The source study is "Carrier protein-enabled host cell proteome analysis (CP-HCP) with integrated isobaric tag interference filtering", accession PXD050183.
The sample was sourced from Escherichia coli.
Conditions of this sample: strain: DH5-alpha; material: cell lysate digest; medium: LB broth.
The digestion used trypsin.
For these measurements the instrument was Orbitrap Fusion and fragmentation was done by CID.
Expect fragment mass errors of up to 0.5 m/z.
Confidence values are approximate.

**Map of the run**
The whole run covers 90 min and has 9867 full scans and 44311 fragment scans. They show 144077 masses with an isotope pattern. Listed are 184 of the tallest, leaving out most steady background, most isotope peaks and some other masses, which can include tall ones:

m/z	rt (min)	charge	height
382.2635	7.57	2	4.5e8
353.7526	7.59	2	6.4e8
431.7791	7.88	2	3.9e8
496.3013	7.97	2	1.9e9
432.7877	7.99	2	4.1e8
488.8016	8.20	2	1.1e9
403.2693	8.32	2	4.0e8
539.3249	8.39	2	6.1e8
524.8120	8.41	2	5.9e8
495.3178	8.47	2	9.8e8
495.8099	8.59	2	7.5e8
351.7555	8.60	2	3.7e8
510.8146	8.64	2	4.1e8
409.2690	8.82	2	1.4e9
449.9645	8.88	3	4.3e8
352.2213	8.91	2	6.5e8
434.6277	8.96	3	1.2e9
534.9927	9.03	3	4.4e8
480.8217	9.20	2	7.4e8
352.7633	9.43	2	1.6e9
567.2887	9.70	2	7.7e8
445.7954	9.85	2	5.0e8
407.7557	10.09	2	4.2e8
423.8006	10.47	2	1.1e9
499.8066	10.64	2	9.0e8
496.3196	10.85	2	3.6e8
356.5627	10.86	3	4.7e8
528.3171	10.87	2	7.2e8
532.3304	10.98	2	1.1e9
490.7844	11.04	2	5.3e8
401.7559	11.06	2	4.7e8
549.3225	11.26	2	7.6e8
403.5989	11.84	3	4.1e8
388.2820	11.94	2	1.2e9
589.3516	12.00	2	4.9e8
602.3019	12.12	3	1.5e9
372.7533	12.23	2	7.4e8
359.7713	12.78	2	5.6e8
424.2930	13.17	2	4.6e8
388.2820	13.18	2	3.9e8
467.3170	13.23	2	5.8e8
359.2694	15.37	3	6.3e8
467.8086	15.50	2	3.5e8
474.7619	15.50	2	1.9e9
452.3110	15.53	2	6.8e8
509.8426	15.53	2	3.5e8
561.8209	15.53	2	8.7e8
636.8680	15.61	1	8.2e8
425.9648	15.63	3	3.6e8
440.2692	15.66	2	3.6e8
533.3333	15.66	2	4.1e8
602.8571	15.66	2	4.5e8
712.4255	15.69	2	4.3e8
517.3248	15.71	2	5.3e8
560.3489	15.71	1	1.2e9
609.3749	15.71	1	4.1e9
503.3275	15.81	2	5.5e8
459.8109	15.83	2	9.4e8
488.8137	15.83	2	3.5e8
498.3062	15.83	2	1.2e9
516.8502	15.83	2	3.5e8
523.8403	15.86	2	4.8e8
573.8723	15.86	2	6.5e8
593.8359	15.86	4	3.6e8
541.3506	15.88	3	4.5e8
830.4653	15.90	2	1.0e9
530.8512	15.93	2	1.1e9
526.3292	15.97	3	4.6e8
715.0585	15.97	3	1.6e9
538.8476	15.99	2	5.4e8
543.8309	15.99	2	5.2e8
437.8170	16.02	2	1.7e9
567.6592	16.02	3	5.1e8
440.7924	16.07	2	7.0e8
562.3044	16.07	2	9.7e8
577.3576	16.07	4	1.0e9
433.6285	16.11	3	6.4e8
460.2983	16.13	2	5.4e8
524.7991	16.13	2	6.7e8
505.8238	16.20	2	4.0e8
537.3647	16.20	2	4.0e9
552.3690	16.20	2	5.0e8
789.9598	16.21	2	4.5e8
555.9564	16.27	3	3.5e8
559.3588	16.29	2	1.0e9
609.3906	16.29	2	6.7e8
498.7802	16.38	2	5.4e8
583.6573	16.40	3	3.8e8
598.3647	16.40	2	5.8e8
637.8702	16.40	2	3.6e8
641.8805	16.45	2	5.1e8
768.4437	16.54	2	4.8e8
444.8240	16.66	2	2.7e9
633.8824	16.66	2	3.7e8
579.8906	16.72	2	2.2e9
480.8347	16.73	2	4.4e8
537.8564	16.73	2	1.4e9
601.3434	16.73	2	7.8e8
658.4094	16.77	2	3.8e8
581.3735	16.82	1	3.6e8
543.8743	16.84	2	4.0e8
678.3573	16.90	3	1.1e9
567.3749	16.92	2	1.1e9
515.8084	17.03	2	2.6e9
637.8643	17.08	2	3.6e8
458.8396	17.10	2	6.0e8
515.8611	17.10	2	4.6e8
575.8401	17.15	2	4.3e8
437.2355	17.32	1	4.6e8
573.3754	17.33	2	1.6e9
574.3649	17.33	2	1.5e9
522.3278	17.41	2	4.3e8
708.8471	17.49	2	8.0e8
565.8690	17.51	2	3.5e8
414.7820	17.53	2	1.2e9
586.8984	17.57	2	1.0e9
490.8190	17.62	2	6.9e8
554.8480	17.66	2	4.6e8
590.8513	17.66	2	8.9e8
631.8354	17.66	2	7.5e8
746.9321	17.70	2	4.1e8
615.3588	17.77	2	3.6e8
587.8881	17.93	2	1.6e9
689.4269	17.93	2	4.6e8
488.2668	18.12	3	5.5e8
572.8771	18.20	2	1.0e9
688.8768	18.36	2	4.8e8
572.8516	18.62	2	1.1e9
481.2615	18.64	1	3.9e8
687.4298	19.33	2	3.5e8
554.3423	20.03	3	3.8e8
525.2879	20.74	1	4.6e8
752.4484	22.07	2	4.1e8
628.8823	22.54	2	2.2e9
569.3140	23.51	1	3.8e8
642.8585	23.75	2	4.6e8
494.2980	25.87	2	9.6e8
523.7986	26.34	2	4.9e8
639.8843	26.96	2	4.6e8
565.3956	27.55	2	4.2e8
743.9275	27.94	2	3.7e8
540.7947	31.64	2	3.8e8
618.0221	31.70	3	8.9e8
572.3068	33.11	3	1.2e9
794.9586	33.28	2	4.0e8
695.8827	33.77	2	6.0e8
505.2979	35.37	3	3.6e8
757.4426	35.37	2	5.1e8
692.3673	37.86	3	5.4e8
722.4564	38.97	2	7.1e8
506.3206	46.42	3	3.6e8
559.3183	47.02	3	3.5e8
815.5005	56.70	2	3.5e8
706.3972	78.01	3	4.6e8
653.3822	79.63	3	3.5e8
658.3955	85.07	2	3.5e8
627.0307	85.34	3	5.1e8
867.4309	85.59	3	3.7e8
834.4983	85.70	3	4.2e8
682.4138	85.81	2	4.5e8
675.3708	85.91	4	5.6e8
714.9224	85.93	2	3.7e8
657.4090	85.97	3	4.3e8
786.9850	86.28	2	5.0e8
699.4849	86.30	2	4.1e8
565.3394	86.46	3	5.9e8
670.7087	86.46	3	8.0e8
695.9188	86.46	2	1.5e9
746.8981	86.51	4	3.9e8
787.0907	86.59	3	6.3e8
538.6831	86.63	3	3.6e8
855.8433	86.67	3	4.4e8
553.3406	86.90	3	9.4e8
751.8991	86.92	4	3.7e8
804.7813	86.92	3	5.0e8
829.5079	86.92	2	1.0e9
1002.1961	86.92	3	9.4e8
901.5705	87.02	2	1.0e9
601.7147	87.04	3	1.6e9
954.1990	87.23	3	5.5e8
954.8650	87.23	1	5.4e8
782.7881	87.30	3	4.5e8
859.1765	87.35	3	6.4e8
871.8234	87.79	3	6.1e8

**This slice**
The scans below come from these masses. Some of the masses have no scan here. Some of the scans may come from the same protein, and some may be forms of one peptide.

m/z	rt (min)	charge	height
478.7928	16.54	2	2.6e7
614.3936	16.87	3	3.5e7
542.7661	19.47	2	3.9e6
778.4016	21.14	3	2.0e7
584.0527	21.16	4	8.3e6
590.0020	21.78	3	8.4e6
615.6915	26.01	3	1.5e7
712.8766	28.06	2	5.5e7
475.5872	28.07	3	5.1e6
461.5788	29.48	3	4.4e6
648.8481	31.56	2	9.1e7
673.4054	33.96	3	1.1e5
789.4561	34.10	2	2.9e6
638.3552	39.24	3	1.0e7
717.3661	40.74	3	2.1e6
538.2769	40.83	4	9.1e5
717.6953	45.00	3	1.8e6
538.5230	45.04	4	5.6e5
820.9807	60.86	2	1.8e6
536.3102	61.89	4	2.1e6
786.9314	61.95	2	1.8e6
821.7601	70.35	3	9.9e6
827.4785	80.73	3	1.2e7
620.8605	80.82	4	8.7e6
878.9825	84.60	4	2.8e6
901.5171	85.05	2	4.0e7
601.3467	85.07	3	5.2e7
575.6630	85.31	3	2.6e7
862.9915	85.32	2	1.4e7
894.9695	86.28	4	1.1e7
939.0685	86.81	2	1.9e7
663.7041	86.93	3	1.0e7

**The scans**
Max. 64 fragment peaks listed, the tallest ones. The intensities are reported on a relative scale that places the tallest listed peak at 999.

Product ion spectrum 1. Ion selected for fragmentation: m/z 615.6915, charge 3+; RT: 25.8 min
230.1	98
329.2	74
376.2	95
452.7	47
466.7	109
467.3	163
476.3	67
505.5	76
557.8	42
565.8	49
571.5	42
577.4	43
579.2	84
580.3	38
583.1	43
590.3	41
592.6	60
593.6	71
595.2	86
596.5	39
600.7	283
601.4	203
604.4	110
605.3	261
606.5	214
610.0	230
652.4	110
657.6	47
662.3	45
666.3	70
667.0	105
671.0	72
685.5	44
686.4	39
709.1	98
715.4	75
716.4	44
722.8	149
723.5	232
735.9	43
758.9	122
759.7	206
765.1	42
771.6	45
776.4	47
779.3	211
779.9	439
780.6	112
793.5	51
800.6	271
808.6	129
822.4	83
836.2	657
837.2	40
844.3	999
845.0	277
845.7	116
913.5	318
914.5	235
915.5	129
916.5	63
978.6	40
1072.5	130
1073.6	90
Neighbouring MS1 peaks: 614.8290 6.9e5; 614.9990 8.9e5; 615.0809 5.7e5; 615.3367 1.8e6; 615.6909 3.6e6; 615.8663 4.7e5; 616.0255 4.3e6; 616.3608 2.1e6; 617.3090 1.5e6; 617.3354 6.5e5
Fragment annotation:
y(5) 601.4
y(6) 715.4
y(8) 913.5
y(10)²⁺ 592.6
y(12)²⁺ 685.5
y(13)²⁺ 758.9
b(1) 329.2
b(2) 476.3
b(3) 605.3
b(4) 662.3
b(5) 776.4
b(6)²⁺ 466.7
b(8)²⁺ 565.8
b(10)²⁺ 666.3
b(11)²⁺ 722.8
b(12)²⁺ 779.9
b(13)²⁺ 836.2
a(3) 577.4
precursor-H2O³⁺ 610.0
y(6) iso1 716.4
Best match: [+229.1629]-VFEGNRPTNSILLR
Chance of being right: 99%

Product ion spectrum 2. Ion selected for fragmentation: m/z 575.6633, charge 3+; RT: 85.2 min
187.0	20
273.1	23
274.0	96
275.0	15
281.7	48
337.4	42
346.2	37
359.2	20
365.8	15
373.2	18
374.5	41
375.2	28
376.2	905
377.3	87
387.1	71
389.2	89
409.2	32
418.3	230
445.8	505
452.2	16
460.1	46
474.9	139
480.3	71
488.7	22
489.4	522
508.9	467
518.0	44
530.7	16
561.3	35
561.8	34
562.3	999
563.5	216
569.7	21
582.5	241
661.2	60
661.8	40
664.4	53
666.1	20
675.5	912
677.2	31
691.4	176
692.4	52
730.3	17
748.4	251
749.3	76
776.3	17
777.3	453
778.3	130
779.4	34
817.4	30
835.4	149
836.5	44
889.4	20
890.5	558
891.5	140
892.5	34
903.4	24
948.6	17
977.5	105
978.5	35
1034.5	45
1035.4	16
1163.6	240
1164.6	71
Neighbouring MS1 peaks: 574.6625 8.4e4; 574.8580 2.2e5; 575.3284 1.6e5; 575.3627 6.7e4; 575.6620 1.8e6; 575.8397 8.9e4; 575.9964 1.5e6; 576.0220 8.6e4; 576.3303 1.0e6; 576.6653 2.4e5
Fragment annotation:
y(1) 376.2
y(2) 562.3
y(2)²⁺ 281.7
y(3) 691.4
y(3)²⁺ 346.2
y(4) 748.4
y(5) 835.4
y(5)²⁺ 418.3
y(6) 948.6
y(6)²⁺ 474.9
b(4) 664.4
b(5) 777.3
b(5)²⁺ 389.2
b(6) 890.5
b(6)²⁺ 445.8
b(7) 977.5
b(7)²⁺ 489.4
b(8) 1034.5
b(8)²⁺ 518.0
b(9) 1163.6
b(9)²⁺ 582.5
b(10)²⁺ 675.5
y(5)-H2O 817.4
y(5)-H2O²⁺ 409.2
b(7)-H2O²⁺ 480.3
b(8)-H2O²⁺ 508.9
y(1) iso1 377.3
y(2) iso1 563.5
y(3) iso1 692.4
y(4) iso1 749.3
b(5) iso1 778.3
y(5) iso1 836.5
b(6) iso1 891.5
b(7) iso1 978.5
b(8) iso1 1035.4
b(9) iso1 1164.6
Best match: [+229.1629]-FSEAIISGEWK[+229.1629]
Chance of being right: 99%

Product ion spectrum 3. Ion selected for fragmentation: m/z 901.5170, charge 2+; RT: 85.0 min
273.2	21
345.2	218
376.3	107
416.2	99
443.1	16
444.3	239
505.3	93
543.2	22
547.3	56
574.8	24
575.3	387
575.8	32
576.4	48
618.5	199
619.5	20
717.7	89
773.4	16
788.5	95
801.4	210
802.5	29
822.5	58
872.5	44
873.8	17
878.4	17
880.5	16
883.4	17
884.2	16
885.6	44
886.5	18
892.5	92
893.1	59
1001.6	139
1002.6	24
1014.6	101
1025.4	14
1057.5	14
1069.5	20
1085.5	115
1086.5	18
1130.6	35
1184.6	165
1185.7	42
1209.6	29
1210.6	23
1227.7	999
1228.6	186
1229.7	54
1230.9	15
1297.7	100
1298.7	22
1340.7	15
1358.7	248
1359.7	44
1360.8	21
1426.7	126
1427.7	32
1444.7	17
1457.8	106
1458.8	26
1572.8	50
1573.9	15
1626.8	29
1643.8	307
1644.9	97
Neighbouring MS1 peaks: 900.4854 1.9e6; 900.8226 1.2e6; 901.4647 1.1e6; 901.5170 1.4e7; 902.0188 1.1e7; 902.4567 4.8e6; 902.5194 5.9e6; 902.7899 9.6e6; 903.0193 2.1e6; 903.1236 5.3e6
Fragment annotation:
y(1) 376.3
y(2) 505.3
y(3) 618.5
y(4) 717.7
y(5) 788.5
y(7) 1001.6
y(8) 1130.6
y(9) 1227.7
y(10) 1358.7
y(11) 1457.8
b(1) 345.2
b(2) 444.3
b(3) 575.3
b(5) 801.4
b(7) 1014.6
b(8) 1085.5
b(9) 1184.6
b(10) 1297.7
b(11) 1426.7
y(6)-NH3 885.6
y(9)-H2O 1209.6
a(2) 416.2
a(3) 547.3
a(6) 872.5
precursor-H2O²⁺ 892.5
y(3) iso1 619.5
b(5) iso1 802.5
y(6)-NH3 iso1 886.5
y(7) iso1 1002.6
b(8) iso1 1086.5
b(9) iso1 1185.7
y(9) iso1 1228.6
b(10) iso1 1298.7
y(10) iso1 1359.7
b(11) iso1 1427.7
y(11) iso1 1458.8
Best match: [+229.1629]-DVMPEVNAVLEK[+229.1629]
Chance of being right: 99%

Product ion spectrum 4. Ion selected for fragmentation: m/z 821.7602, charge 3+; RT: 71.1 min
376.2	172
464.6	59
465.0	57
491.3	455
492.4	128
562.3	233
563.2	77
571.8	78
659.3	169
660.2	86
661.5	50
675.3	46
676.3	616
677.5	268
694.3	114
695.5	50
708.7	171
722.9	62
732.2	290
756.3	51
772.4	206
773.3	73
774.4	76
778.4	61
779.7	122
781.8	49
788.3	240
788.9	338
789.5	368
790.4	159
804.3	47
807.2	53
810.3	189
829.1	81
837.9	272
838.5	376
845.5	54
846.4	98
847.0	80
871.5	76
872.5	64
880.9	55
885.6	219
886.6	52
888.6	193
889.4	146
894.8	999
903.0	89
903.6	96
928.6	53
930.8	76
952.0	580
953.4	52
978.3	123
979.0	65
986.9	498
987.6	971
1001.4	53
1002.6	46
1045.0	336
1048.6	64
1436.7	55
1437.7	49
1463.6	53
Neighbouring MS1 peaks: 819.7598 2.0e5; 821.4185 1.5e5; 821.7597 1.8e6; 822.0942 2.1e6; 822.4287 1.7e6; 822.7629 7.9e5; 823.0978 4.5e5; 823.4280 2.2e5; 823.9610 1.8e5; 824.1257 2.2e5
Fragment annotation:
y(1) 376.2
y(2) 491.3
y(4) 676.3
y(5) 789.5
y(6) 888.6
b(12)²⁺ 675.3
b(13)²⁺ 732.2
b(14)²⁺ 788.9
b(15)²⁺ 837.9
b(16)²⁺ 894.8
b(18)²⁺ 986.9
y(4)-NH3 659.3
y(5)-NH3 772.4
y(6)-NH3 871.5
b(13)-H2O²⁺ 722.9
b(15)-H2O²⁺ 829.1
b(16)-H2O²⁺ 885.6
b(5) or y(3) 562.3
y(2) iso1 492.4
y(4)-NH3 iso1 660.2
y(4) iso1 677.5
y(5)-NH3 iso1 773.3
y(5) iso1 790.4
Best match: AEYTPHVDTGDYIIVLNADK[+229.1629]
Chance of being right: 90%

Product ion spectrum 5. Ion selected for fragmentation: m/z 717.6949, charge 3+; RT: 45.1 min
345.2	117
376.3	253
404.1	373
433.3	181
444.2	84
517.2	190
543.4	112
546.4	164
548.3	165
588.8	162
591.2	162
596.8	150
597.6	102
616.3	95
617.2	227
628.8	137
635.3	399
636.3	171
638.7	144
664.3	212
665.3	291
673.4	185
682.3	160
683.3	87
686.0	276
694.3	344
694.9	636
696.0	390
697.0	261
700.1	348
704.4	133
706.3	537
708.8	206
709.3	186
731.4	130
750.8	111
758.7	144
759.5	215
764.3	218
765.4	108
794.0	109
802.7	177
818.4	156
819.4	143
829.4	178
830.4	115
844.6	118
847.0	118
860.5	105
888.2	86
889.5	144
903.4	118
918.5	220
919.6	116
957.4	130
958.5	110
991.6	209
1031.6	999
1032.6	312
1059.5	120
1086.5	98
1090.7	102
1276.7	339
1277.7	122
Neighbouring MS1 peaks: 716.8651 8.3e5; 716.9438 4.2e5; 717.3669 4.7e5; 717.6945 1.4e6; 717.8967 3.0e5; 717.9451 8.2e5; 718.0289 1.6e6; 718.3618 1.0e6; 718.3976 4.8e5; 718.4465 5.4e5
Fragment annotation:
y(1) 376.3
y(2) 433.3
y(3) 548.3
y(4) 635.3
y(5) 764.3
b(4) 682.3
b(5) 829.4
b(6) 957.4
b(7)²⁺ 543.4
b(9)²⁺ 628.8
b(10)²⁺ 694.3
b(12)²⁺ 802.7
y(4)-H2O 617.2
b(4)-H2O 664.3
y(14)²⁺ or b(14)²⁺ 888.2
y(4) iso1 636.3
b(4) iso1 683.3
y(5) iso1 765.4
b(5) iso1 830.4
Best match: [+229.1629]-FAAYFQQGNMESN[+0.9840]GK[+229.1629]
Chance of being right: 99%

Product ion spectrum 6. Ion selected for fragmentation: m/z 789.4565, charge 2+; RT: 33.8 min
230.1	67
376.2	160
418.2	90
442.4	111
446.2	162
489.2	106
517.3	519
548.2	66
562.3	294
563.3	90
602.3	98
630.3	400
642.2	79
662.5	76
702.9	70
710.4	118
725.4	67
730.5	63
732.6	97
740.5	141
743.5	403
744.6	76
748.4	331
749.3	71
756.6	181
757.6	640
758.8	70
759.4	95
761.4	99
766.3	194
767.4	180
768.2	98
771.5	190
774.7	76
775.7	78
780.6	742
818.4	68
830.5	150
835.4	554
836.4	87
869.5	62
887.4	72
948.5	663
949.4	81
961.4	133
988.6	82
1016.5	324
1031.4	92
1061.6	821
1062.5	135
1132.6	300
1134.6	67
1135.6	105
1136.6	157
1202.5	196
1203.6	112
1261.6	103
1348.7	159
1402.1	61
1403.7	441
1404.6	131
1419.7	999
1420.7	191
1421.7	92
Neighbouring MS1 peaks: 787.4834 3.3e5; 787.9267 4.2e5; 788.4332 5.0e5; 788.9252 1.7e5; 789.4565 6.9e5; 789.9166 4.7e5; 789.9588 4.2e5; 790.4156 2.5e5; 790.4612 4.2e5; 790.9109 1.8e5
Relative to scan 2, this peptide measures about 147.07 Da lighter. The peaks in common include that scan's y(1), y(2), y(4), y(5) and y(6). Shifted by that mass: that scan's b(4) to 517.3 (b(3) here), b(5) to 630.3 (b(4) here), b(6) to 743.5 (b(5) here), b(7) to 830.5 (b(6) here), b(8) to 887.4 (b(7) here).
Fragment annotation:
y(1) 376.2
y(2) 562.3
y(4) 748.4
y(5) 835.4
y(6) 948.5
y(7) 1061.6
y(8) 1132.6
y(9) 1261.6
b(2) 446.2
b(3) 517.3
b(4) 630.3
b(5) 743.5
b(6) 830.5
b(7) 887.4
b(8) 1016.5
b(9) 1202.5
y(4)-H2O 730.5
y(5)-NH3 818.4
b(5)-H2O 725.4
b(7)-H2O 869.5
a(3) 489.2
a(4) 602.3
a(8) 988.6
a(2) or y(5)²⁺ 418.2
precursor-H2O²⁺ 780.6
y(2) iso1 563.3
b(5) iso1 744.6
y(4) iso1 749.3
y(5) iso1 836.4
y(6) iso1 949.4
y(7) iso1 1062.5
b(9) iso1 1203.6
Best match: [+229.1629]-SEAIISGEWK[+229.1629]
Chance of being right: 99%

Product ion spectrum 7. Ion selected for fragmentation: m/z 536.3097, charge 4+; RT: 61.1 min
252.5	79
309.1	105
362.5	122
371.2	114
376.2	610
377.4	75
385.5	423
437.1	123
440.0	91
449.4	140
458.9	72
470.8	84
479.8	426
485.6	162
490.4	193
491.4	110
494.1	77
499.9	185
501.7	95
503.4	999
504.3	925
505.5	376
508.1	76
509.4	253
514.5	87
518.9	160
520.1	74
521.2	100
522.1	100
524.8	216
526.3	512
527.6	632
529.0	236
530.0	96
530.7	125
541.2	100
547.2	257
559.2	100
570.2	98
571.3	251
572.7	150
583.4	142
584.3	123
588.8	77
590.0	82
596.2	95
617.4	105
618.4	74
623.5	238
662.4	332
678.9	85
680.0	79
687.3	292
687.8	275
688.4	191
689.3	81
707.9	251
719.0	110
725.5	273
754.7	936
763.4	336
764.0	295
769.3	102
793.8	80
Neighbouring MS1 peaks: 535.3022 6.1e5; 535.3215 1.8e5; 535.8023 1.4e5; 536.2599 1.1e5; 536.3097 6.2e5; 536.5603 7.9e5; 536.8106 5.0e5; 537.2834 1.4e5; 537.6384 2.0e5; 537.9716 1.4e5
Fragment annotation:
y(1) 376.2
y(2)²⁺ 252.5
y(3) 617.4
y(8)²⁺ 572.7
y(9)²⁺ 623.5
b(3) 571.3
b(5) 769.3
b(7)²⁺ 499.9
b(12)²⁺ 763.4
b(8)-H2O²⁺ 526.3
y(1) iso1 377.4
Best match: [+229.1629]-NINPTQTAAWQALQK[+229.1629]
Chance of being right: 99%

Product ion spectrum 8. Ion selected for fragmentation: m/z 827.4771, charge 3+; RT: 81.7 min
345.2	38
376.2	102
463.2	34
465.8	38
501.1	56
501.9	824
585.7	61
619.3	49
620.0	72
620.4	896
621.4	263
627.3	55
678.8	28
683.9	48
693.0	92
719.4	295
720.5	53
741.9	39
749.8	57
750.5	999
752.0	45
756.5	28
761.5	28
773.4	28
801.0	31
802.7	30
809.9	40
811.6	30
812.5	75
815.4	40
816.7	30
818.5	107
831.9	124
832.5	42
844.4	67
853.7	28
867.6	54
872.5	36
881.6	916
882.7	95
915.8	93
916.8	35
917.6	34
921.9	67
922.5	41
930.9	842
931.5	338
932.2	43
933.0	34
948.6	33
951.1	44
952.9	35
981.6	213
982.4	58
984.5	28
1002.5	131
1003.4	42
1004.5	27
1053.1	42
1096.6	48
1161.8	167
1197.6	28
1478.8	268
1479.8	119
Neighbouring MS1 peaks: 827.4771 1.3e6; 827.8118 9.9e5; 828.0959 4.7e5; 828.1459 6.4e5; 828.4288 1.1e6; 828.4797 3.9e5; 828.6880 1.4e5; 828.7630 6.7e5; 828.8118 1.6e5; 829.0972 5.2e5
Fragment annotation:
y(1) 376.2
y(3) 620.4
y(4) 719.4
y(5) 818.5
y(6) 981.6
y(7) 1096.6
y(11) 1478.8
b(1) 345.2
b(5) 1002.5
b(5)²⁺ 501.9
b(7)²⁺ 585.7
b(9)²⁺ 693.0
b(10)²⁺ 750.5
b(11)²⁺ 831.9
b(12)²⁺ 881.6
b(13)²⁺ 930.9
b(15)²⁺ 1053.1
b(5)-H2O 984.5
b(9)-H2O²⁺ 683.9
y(3) iso1 621.4
y(4) iso1 720.5
y(6) iso1 982.4
b(5) iso1 1003.4
y(11) iso1 1479.8
Best match: [+229.1629]-DQGK[+229.1629]DPATLDYVVPFK[+229.1629]
Chance of being right: 99%

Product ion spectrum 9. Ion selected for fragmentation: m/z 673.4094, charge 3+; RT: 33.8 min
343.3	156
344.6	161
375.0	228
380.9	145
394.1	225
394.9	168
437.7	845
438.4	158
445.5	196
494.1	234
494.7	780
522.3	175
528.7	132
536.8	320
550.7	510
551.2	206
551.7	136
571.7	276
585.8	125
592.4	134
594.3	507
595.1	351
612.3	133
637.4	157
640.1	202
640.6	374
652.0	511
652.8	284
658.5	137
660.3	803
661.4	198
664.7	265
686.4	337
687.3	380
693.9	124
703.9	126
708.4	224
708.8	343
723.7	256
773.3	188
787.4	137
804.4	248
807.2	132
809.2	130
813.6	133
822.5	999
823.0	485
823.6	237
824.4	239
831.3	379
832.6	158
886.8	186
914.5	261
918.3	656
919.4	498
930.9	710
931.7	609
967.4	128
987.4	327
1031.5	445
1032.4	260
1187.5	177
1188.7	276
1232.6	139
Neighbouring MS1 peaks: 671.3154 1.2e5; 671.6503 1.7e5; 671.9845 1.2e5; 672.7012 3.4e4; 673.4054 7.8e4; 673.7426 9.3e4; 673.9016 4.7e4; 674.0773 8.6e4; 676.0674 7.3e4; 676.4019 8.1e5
Fragment annotation:
y(3) 375.0
y(8) 831.3
y(9) 918.3
y(10) 1031.5
b(2)²⁺ 344.6
b(3) 787.4
b(3)²⁺ 394.1
b(4)²⁺ 437.7
b(5) 987.4
b(6)²⁺ 550.7
b(7)²⁺ 594.3
b(10)²⁺ 708.8
b(12)²⁺ 822.5
b(12)-H2O²⁺ 813.6
a(2) 660.3
y(10) iso1 1032.4
Best match: [+229.1629]-K[+229.1629]TVSIISGGNIDLSR
Chance of being right: 99%

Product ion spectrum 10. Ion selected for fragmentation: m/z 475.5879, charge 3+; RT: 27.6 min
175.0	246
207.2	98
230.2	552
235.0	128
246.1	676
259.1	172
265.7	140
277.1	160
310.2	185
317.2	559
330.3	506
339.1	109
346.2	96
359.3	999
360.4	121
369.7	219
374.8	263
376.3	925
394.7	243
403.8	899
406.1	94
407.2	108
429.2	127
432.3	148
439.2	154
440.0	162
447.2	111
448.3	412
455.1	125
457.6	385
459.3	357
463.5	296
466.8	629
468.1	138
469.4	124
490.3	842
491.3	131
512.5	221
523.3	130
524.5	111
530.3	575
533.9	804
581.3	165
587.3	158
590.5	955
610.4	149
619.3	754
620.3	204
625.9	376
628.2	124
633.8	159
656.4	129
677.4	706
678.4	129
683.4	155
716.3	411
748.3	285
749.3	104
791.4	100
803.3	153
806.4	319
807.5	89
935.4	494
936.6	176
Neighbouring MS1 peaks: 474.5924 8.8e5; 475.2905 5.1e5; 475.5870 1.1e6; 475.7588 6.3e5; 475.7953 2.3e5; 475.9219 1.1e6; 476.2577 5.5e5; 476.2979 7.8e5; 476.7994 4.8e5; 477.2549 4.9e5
Fragment annotation:
y(1) 175.0
y(2) 246.1
y(3) 359.3
y(4) 490.3
y(5) 619.3
y(5)²⁺ 310.2
y(6) 748.3
y(6)²⁺ 374.8
y(7)²⁺ 448.3
b(2) 429.2
b(3) 530.3
b(4) 677.4
b(5) 806.4
b(5)²⁺ 403.8
b(6) 935.4
b(6)²⁺ 468.1
b(7)²⁺ 533.9
b(8)²⁺ 590.5
b(9)²⁺ 625.9
b(5)-H2O²⁺ 394.7
b(6)-H2O²⁺ 459.3
b(8)-H2O²⁺ 581.3
a(1) 330.3
y(3) iso1 360.4
y(4) iso1 491.3
y(5) iso1 620.3
b(4) iso1 678.4
y(6) iso1 749.3
b(5) iso1 807.5
b(6) iso1 936.6
Best match: [+229.1629]-QATFEEMIAR
Chance of being right: 99%

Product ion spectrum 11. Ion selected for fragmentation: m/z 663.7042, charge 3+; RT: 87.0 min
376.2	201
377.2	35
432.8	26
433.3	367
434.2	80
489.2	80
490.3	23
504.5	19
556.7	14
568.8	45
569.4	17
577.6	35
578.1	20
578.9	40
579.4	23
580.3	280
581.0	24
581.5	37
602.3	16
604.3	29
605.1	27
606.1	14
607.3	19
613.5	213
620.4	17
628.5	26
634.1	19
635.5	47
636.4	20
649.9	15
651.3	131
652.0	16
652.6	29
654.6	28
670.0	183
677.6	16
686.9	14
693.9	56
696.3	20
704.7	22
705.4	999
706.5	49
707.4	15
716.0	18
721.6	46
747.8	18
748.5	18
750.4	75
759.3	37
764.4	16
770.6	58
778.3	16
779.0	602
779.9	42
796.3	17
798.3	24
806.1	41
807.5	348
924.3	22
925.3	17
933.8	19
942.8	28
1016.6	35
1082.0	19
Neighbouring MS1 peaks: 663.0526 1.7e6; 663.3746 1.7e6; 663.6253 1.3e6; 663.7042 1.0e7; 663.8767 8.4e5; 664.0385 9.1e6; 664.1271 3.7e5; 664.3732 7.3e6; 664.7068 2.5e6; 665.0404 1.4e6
Fragment annotation:
y(1) 376.2
y(2) 433.3
y(3) 580.3
y(4) 651.3
b(6) 924.3
b(9)²⁺ 613.5
b(10)²⁺ 670.0
b(11)²⁺ 705.4
b(12)²⁺ 779.0
b(13)²⁺ 807.5
y(1) iso1 377.2
y(2) iso1 434.2
Best match: [+229.1629]-SNFFAQTEALAFGK[+229.1629]
Chance of being right: 99%

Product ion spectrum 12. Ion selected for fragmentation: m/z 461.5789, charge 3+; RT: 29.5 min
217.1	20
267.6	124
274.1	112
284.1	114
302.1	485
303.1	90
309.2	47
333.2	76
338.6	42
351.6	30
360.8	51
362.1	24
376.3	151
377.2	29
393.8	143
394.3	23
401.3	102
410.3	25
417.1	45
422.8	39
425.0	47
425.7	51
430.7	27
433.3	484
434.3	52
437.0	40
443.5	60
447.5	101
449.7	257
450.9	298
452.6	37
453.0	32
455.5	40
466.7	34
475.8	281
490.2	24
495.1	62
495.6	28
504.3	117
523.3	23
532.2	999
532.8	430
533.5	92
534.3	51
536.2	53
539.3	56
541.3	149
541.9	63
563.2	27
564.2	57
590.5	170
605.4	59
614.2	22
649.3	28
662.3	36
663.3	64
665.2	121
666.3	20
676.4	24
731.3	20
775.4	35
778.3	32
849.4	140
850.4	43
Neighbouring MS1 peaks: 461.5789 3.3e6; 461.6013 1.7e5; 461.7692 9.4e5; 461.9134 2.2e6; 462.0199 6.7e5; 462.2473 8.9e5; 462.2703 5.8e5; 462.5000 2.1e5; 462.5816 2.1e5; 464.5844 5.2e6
Fragment annotation:
y(1) 376.3
y(2) 433.3
y(3)²⁺ 267.6
y(4) 605.4
y(5)²⁺ 360.8
y(6)²⁺ 410.3
y(8)²⁺ 541.3
b(2) 302.1
b(4) 564.2
b(5) 663.3
b(6) 778.3
b(7) 849.4
b(8)²⁺ 475.8
b(9)²⁺ 504.3
y(6)-H2O²⁺ 401.3
y(7)-H2O²⁺ 450.9
y(8)-H2O²⁺ 532.2
b(2)-H2O 284.1
a(2) 274.1
y(1) iso1 377.2
y(2) iso1 434.3
b(7) iso1 850.4
Best match: DWYVVDATGK[+229.1629]
Chance of being right: 99%

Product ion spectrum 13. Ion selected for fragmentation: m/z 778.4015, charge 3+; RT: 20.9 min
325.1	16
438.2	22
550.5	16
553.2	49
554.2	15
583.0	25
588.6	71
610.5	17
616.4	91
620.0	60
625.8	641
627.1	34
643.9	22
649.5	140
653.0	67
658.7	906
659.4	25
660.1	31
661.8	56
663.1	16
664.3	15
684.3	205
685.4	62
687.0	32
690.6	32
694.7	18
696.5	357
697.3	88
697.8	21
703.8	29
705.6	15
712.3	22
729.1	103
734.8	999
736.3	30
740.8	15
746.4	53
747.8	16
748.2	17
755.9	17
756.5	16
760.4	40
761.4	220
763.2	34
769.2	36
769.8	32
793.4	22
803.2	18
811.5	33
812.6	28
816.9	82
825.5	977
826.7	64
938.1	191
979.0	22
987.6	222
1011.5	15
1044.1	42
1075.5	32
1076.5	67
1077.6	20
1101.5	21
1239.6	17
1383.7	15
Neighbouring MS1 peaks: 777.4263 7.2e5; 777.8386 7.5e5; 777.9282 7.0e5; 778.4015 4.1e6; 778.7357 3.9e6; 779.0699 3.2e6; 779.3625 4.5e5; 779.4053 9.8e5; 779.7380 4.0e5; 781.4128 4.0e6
Fragment annotation:
y(6) 684.3
y(9) 1011.5
b(10)²⁺ 661.8
b(12)²⁺ 761.4
b(13)²⁺ 825.5
b(15)²⁺ 938.1
b(15)³⁺ 625.8
b(16)²⁺ 987.6
b(16)³⁺ 658.7
b(17)²⁺ 1044.1
b(17)³⁺ 696.5
b(18)²⁺ 1101.5
b(18)³⁺ 734.8
b(18)-NH3³⁺ or b(18)-H2O³⁺ 729.1
y(6) iso1 685.4
Best match: [+229.1629]-VYAGNEHNHAAQQPQVLDI
Chance of being right: 99%

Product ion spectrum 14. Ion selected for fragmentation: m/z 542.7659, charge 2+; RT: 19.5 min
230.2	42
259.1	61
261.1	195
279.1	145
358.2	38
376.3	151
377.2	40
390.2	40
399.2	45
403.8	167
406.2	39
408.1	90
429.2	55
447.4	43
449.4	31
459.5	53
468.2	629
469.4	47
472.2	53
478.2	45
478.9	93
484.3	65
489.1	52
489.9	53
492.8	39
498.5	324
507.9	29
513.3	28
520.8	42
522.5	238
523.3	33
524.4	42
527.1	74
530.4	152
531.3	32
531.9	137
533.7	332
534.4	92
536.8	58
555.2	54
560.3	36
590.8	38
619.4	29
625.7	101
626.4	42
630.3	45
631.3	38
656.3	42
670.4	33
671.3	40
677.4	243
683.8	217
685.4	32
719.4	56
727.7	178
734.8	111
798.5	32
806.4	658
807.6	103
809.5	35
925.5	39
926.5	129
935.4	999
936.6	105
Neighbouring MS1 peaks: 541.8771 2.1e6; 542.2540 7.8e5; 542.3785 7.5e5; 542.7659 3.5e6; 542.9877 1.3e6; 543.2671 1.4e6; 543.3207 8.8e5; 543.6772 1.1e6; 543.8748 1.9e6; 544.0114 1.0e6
Relative to scan 10, this peptide measures about 340.22 Da lighter. The peaks in common include that scan's b(2), b(3), b(4), b(5) and b(6). Shifted by that mass: that scan's y(5) to 279.1 (y(2) here), y(6) to 408.1 (y(3) here).
Fragment annotation:
y(2) 279.1
y(3) 408.1
y(4) 555.2
y(5) 656.3
b(1) 358.2
b(2) 429.2
b(3) 530.4
b(4) 677.4
b(5) 806.4
b(6) 935.4
y(2)-H2O 261.1
y(3)-H2O 390.2
b(3)-NH3 513.3
precursor-H2O²⁺ 533.7
b(3) iso1 531.3
b(5) iso1 807.6
Best match: [+229.1629]-QATFEEM
Chance of being right: 99%

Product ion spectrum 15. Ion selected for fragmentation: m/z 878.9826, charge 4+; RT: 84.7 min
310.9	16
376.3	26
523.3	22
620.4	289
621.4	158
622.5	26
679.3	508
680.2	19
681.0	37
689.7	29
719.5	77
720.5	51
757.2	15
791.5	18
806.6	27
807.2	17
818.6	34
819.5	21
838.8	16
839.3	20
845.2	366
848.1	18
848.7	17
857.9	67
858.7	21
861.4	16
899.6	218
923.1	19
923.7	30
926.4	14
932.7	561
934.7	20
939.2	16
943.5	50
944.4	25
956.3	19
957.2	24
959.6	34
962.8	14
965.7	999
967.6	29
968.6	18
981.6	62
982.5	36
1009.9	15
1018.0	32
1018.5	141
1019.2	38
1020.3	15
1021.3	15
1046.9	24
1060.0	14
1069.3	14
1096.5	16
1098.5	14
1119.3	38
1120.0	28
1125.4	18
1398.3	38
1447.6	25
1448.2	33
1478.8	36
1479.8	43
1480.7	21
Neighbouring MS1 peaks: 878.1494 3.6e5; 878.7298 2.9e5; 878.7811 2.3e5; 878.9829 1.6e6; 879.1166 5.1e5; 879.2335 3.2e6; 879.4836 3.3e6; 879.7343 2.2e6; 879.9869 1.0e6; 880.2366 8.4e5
Compared with scan 8, this peptide measures about 1032.49 Da heavier. Recurring here: that scan's y(1), y(3), y(4), y(5) and y(6). Shifted by that mass, divided by the ion's charge: that scan's b(5)²⁺ to 1018.0 (b(13)²⁺ here).
Fragment annotation:
y(1) 376.3
y(2) 523.3
y(3) 620.4
y(4) 719.5
y(5) 818.6
y(6) 981.6
b(6) 943.5
b(13)²⁺ 1018.0
b(13)³⁺ 679.3
b(18)³⁺ 845.2
b(19)³⁺ 899.6
y(5) iso1 819.5
b(6) iso1 944.4
y(6) iso1 982.5
Best match: [+229.1629]-EVVEQEYRDQGK[+229.1629]DPATLDYVVPFK[+229.1629]
Chance of being right: 90%

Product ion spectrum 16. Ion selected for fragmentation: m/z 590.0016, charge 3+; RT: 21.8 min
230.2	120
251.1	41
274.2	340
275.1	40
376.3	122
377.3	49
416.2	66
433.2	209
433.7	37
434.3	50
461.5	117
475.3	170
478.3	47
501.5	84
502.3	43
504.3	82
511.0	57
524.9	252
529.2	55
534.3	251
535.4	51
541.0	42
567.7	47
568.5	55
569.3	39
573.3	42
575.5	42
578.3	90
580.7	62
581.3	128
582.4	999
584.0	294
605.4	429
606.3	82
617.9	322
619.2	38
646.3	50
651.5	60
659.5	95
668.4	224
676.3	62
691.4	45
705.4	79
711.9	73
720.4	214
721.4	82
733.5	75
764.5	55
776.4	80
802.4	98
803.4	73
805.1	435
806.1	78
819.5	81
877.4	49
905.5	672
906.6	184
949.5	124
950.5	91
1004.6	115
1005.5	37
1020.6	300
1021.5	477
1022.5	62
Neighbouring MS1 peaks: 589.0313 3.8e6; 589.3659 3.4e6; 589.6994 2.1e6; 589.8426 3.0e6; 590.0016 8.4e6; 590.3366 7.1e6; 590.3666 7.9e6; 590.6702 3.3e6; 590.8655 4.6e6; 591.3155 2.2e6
Compared with scan 12, the neutral mass is about 385.27 Da heavier. Shared peaks include scan 12's y(1), y(2) and y(4). Moved by the same mass, divided by the ion's charge: that scan's b(4) to 949.5 (b(5) here), b(8)²⁺ to 668.4 (b(9)²⁺ here).
Fragment annotation:
y(1) 376.3
y(2) 433.2
y(3) 534.3
y(4) 605.4
y(5) 720.4
y(6) 819.5
b(2)²⁺ 251.1
b(5) 949.5
b(5)²⁺ 475.3
b(6)²⁺ 524.9
b(7)²⁺ 582.4
b(8)²⁺ 617.9
b(9)²⁺ 668.4
y(2)-NH3 416.2
y(6)-NH3 802.4
b(7)-H2O²⁺ 573.3
b(9)-H2O²⁺ or a(3) 659.5
precursor-H2O³⁺ 584.0
y(3) iso1 535.4
y(4) iso1 606.3
y(5) iso1 721.4
b(5) iso1 950.5
Best match: [+229.1629]-RDWYVVDATGK[+229.1629]
Chance of being right: 99%

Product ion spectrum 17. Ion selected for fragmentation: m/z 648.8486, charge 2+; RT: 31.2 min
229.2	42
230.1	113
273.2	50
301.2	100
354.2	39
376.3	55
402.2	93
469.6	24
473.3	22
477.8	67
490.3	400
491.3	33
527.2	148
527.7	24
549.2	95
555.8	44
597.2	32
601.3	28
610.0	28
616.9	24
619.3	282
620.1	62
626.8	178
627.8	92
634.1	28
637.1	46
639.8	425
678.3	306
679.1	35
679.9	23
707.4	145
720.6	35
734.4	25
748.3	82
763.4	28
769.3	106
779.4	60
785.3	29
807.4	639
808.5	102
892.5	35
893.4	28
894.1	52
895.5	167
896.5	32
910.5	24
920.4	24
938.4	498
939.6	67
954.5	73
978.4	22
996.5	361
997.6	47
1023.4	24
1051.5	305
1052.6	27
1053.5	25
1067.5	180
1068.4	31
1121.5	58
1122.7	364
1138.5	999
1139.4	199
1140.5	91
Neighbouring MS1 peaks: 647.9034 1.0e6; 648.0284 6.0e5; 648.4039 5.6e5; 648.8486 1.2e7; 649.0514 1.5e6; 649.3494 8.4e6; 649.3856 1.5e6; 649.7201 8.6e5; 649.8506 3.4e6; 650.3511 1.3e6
Against scan 10, this peptide measures about 128.06 Da lighter. Shared peaks include scan 10's y(4), y(5) and y(6). Moved by the same mass: that scan's b(2) to 301.2 (b(1) here), b(3) to 402.2 (b(2) here), b(4) to 549.2 (b(3) here), b(5) to 678.3 (b(4) here), b(6) to 807.4 (b(5) here).
Fragment annotation:
y(4) 490.3
y(5) 619.3
y(6) 748.3
y(7) 895.5
y(8) 996.5
b(1) 301.2
b(2) 402.2
b(3) 549.2
b(4) 678.3
b(5) 807.4
b(6) 938.4
b(7) 1051.5
b(8) 1122.7
y(2)-NH3 229.2
y(4)-NH3 473.3
y(5)-H2O 601.3
y(8)-H2O 978.4
b(6)-H2O 920.4
a(1) 273.2
a(5) 779.4
a(6) 910.5
precursor-H2O²⁺ 639.8
y(4) iso1 491.3
y(5) iso1 620.1
b(4) iso1 679.1
b(5) iso1 808.5
y(7) iso1 896.5
y(8) iso1 997.6
b(7) iso1 1052.6
Best match: [+229.1629]-ATFEEMIAR
Chance of being right: 99%

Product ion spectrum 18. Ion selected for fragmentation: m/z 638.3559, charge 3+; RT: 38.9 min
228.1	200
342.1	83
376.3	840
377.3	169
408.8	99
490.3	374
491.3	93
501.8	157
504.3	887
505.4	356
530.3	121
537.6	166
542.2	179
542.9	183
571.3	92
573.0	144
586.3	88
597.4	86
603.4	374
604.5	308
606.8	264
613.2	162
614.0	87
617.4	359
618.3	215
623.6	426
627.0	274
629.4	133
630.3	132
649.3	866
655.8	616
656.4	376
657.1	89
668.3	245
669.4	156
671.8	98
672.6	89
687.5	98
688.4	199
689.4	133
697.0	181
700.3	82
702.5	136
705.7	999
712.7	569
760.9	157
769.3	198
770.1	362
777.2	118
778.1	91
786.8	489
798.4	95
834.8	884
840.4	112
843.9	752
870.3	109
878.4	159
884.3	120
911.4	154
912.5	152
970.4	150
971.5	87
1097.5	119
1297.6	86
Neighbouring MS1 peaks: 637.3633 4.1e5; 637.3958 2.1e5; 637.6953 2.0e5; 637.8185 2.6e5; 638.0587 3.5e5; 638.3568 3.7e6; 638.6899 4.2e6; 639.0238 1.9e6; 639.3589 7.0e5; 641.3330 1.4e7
Compared with scan 7, the neutral mass is about 229.16 Da lighter. The peaks in common include that scan's y(1), y(3), y(8)²⁺ and y(9)²⁺. Moved by the same mass, divided by the ion's charge: scan 7's b(3) to 342.1, b(12)²⁺ to 649.3.
Fragment annotation:
y(1) 376.3
y(2) 504.3
y(3) 617.4
y(4) 688.4
y(5)²⁺ 408.8
y(6)²⁺ 501.8
y(7)²⁺ 537.6
y(8)²⁺ 573.0
y(9)²⁺ 623.6
y(10)²⁺ 687.5
y(12)²⁺ 786.8
y(13)²⁺ 843.9
b(2) 228.1
b(3) 342.1
b(6) 668.3
b(8) 840.4
b(9) 911.4
b(10) 1097.5
b(11)²⁺ 613.2
b(12)²⁺ 649.3
b(13)²⁺ 705.7
b(7) or b(14)²⁺ 769.3
y(1) iso1 377.3
y(2) iso1 505.4
Best match: NINPTQTAAWQALQK[+229.1629]
Chance of being right: 99%

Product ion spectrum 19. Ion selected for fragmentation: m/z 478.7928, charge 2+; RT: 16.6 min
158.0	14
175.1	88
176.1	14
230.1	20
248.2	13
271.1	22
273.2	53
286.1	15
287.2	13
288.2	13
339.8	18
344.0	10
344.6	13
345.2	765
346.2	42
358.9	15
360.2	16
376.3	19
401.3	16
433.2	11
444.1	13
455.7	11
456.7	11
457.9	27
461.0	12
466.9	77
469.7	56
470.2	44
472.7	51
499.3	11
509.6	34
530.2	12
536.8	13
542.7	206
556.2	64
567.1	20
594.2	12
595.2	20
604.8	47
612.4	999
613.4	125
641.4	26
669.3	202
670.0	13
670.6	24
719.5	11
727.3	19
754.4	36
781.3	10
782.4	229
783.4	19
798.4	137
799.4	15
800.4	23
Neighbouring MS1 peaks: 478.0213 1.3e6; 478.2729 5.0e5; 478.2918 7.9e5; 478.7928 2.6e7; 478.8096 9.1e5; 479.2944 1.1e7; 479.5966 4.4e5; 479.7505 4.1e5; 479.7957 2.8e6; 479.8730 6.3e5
Fragment annotation:
y(1) 175.1
y(6) 612.4
b(5) 669.3
b(6) 782.4
y(2)-NH3 271.1
a(5) 641.4
a(6) 754.4
y(3) or b(1) 345.2
precursor-H2O²⁺ 469.7
y(6) iso1 613.4
b(6) iso1 783.4
Best match: [+229.1629]-DLPGGIR
Chance of being right: 90%

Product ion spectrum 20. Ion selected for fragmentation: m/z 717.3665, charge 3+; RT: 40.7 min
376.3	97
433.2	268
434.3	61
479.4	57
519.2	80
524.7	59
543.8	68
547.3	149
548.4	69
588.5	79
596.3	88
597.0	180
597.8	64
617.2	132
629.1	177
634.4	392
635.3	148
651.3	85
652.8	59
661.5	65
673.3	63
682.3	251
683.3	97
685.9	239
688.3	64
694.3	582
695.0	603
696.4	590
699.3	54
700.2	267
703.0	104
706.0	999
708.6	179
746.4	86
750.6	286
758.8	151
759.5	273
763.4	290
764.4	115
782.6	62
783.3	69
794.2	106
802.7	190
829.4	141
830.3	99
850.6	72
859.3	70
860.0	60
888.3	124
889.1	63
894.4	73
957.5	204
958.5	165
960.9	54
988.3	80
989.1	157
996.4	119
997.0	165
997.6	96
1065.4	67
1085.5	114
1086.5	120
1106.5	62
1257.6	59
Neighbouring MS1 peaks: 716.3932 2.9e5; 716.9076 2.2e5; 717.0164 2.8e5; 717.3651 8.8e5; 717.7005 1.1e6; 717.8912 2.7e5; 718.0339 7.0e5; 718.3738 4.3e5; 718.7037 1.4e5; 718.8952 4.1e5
Against scan 5, this peptide measures about 0.99 Da lighter. Shared peaks include scan 5's b(4), b(5), b(6), b(9)²⁺, b(10)²⁺, b(12)²⁺, y(1) and y(2).
Fragment annotation:
y(1) 376.3
y(2) 433.2
y(3) 547.3
y(4) 634.4
y(5) 763.4
y(6) 894.4
y(8) 1065.4
y(10)²⁺ 661.5
b(3) 519.2
b(4) 682.3
b(5) 829.4
b(6) 957.5
b(7) 1085.5
b(9)²⁺ 629.1
b(10)²⁺ 694.3
b(11)²⁺ 758.8
b(12)²⁺ 802.7
b(13)²⁺ 859.3
y(5)-NH3 746.4
y(2) iso1 434.3
y(3) iso1 548.4
y(4) iso1 635.3
b(4) iso1 683.3
y(5) iso1 764.4
Best match: [+229.1629]-FAAYFQQGNMESNGK[+229.1629]
Chance of being right: 99%

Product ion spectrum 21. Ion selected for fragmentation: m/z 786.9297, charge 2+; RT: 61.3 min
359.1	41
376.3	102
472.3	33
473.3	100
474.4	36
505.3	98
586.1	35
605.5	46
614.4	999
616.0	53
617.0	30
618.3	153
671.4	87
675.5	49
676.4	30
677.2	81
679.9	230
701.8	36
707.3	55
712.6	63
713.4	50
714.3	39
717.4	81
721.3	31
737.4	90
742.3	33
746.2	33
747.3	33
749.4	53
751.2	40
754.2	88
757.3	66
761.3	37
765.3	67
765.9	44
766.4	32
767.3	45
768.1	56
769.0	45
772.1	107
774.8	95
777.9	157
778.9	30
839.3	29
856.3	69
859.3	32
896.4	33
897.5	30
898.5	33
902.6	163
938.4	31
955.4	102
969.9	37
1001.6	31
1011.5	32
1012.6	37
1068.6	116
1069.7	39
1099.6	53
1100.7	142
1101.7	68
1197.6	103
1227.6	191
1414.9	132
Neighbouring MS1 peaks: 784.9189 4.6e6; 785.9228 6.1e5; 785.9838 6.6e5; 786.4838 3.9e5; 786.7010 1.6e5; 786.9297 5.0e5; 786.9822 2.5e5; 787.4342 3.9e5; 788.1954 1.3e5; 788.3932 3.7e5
Against scan 3, this peptide measures about 229.17 Da lighter. Recurring here: that scan's y(1), y(2), y(3), y(4), y(7) and y(9). Shifted by that mass: that scan's b(8) to 856.3, b(9) to 955.4, b(10) to 1068.6, b(11) to 1197.6.
Fragment annotation:
y(1) 376.3
y(2) 505.3
y(3) 618.3
y(4) 717.4
y(6) 902.6
y(7) 1001.6
y(9) 1227.6
y(9)²⁺ 614.4
y(10)²⁺ 679.9
b(6) 671.4
b(8) 856.3
b(9) 955.4
b(10) 1068.6
b(11) 1197.6
y(1)-NH3 359.1
b(7)-H2O 767.3
b(8)-NH3 839.3
b(9)-NH3 938.4
precursor-H2O²⁺ 777.9
b(10) iso1 1069.7
Best match: DVMPEVNAVLEK[+229.1629]
Chance of being right: 99%

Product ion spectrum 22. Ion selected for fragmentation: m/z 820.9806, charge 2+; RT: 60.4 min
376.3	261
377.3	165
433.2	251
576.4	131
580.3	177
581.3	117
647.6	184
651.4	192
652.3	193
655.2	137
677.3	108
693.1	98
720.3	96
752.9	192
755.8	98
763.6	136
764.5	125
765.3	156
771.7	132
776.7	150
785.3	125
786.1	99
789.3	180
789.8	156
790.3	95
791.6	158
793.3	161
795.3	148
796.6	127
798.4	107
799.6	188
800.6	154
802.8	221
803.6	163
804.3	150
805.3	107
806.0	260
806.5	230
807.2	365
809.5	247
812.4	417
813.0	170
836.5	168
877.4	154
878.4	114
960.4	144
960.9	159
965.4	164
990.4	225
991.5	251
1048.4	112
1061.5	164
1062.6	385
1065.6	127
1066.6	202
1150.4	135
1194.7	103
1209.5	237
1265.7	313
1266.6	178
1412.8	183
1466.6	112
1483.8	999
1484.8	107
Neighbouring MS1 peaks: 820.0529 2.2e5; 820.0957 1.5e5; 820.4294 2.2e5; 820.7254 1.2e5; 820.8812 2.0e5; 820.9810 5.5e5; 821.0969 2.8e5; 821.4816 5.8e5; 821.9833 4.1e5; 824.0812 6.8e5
Against scan 11, this peptide measures about 348.14 Da lighter. The peaks in common include that scan's y(1), y(2), y(3) and y(4). Shifted by that mass: scan 11's b(6) to 576.4 (b(3) here).
Fragment annotation:
y(1) 376.3
y(2) 433.2
y(3) 580.3
y(4) 651.4
y(5) 764.5
y(8) 1065.6
b(3) 576.4
b(4) 677.3
b(5) 806.5
b(6) 877.4
b(7) 990.4
b(8) 1061.5
b(10) 1265.7
b(5)-NH3 789.3
b(10) iso1 1266.6
Best match: [+229.1629]-FAQTEALAFGK[+229.1629]
Chance of being right: 99%

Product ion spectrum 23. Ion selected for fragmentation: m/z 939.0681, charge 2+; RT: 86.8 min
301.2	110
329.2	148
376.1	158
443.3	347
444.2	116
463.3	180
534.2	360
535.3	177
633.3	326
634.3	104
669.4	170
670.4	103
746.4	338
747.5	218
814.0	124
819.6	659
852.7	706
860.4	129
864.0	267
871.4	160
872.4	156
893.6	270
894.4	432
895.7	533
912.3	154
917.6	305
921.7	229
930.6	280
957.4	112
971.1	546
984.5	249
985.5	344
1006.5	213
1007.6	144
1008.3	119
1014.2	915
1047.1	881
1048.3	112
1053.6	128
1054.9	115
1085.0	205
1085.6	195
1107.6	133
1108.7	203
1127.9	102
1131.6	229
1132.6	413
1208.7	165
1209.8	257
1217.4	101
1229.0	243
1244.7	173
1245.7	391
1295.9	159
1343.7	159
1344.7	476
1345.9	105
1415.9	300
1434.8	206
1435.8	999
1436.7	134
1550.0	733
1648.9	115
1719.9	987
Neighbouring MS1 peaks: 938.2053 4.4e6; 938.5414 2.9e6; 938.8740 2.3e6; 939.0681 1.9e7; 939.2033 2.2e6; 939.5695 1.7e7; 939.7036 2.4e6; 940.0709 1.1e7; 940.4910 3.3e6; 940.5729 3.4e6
Fragment annotation:
y(1) 376.1
y(2) 463.3
y(3) 534.2
y(4) 633.3
y(5) 746.4
y(6) 893.6
y(7) 1006.5
y(8) 1107.6
y(9) 1208.7
y(11) 1434.8
b(1) 329.2
b(2) 443.3
b(4) 669.4
b(6) 871.4
b(7) 984.5
b(8) 1131.6
b(9) 1244.7
b(10) 1343.7
a(1) 301.2
b(2) iso1 444.2
y(4) iso1 634.3
y(7) iso1 1007.6
Best match: [+229.1629]-VNPETTLFLVASK[+229.1629]
Chance of being right: 99%

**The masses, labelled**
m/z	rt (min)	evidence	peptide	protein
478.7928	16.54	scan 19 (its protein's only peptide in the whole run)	[+229.1629]-DLPGGIR	dgcJ (rests on one peptide)
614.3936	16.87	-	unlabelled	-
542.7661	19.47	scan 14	[+229.1629]-QATFEEM	rplM
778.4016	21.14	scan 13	[+229.1629]-VYAGNEHNHAAQQPQVLDI	rplM
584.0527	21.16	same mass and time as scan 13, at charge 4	[+229.1629]-VYAGNEHNHAAQQPQVLDI	rplM
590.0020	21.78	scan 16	[+229.1629]-RDWYVVDATGK[+229.1629]	rplM
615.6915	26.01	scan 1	[+229.1629]-VFEGNRPTNSILLR	pgi
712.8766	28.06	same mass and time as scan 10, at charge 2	[+229.1629]-QATFEEMIAR	rplM
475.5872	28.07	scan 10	[+229.1629]-QATFEEMIAR	rplM
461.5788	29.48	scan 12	DWYVVDATGK[+229.1629]	rplM
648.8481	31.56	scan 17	[+229.1629]-ATFEEMIAR	rplM
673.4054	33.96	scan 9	[+229.1629]-K[+229.1629]TVSIISGGNIDLSR	tdcB
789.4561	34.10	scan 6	[+229.1629]-SEAIISGEWK[+229.1629]	pgi
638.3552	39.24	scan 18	NINPTQTAAWQALQK[+229.1629]	pgi
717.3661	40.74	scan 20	[+229.1629]-FAAYFQQGNMESNGK[+229.1629]	pgi
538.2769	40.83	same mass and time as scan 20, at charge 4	[+229.1629]-FAAYFQQGNMESNGK[+229.1629]	pgi
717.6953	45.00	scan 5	[+229.1629]-FAAYFQQGNMESN[+0.9840]GK[+229.1629]	pgi
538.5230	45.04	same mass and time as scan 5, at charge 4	[+229.1629]-FAAYFQQGNMESN[+0.9840]GK[+229.1629]	pgi
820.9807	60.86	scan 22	[+229.1629]-FAQTEALAFGK[+229.1629]	pgi
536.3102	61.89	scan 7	[+229.1629]-NINPTQTAAWQALQK[+229.1629]	pgi
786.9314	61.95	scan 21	DVMPEVNAVLEK[+229.1629]	pgi
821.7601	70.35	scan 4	AEYTPHVDTGDYIIVLNADK[+229.1629]	rplM
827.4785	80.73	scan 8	[+229.1629]-DQGK[+229.1629]DPATLDYVVPFK[+229.1629]	pgi
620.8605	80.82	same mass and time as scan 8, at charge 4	[+229.1629]-DQGK[+229.1629]DPATLDYVVPFK[+229.1629]	pgi
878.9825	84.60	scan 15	[+229.1629]-EVVEQEYRDQGK[+229.1629]DPATLDYVVPFK[+229.1629]	pgi
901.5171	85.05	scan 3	[+229.1629]-DVMPEVNAVLEK[+229.1629]	pgi
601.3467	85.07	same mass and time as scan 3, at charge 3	[+229.1629]-DVMPEVNAVLEK[+229.1629]	pgi
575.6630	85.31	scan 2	[+229.1629]-FSEAIISGEWK[+229.1629]	pgi
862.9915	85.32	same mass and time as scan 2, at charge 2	[+229.1629]-FSEAIISGEWK[+229.1629]	pgi
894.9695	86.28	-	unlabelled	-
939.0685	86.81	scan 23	[+229.1629]-VNPETTLFLVASK[+229.1629]	pgi
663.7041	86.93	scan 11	[+229.1629]-SNFFAQTEALAFGK[+229.1629]	pgi

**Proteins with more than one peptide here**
- Scans 1, 2, 3, 5, 6, 7, 8, 11, 15, 18, 20, 21, 22 and 23: 11 peptides of Glucose-6-phosphate isomerase (pgi, P0A6T2). These scans cover residues 3-17, 115-126, 130-140, 196-208, 345-359, 422-435 and 438-475 of its 549 residues.
- Scans 4, 10, 12, 13, 14, 16 and 17: 7 peptides of Large ribosomal subunit protein uL13 (rplM, P0AA12). These scans cover residues 13-23, 42-61, 86-95 and 124-142 of its 142 residues.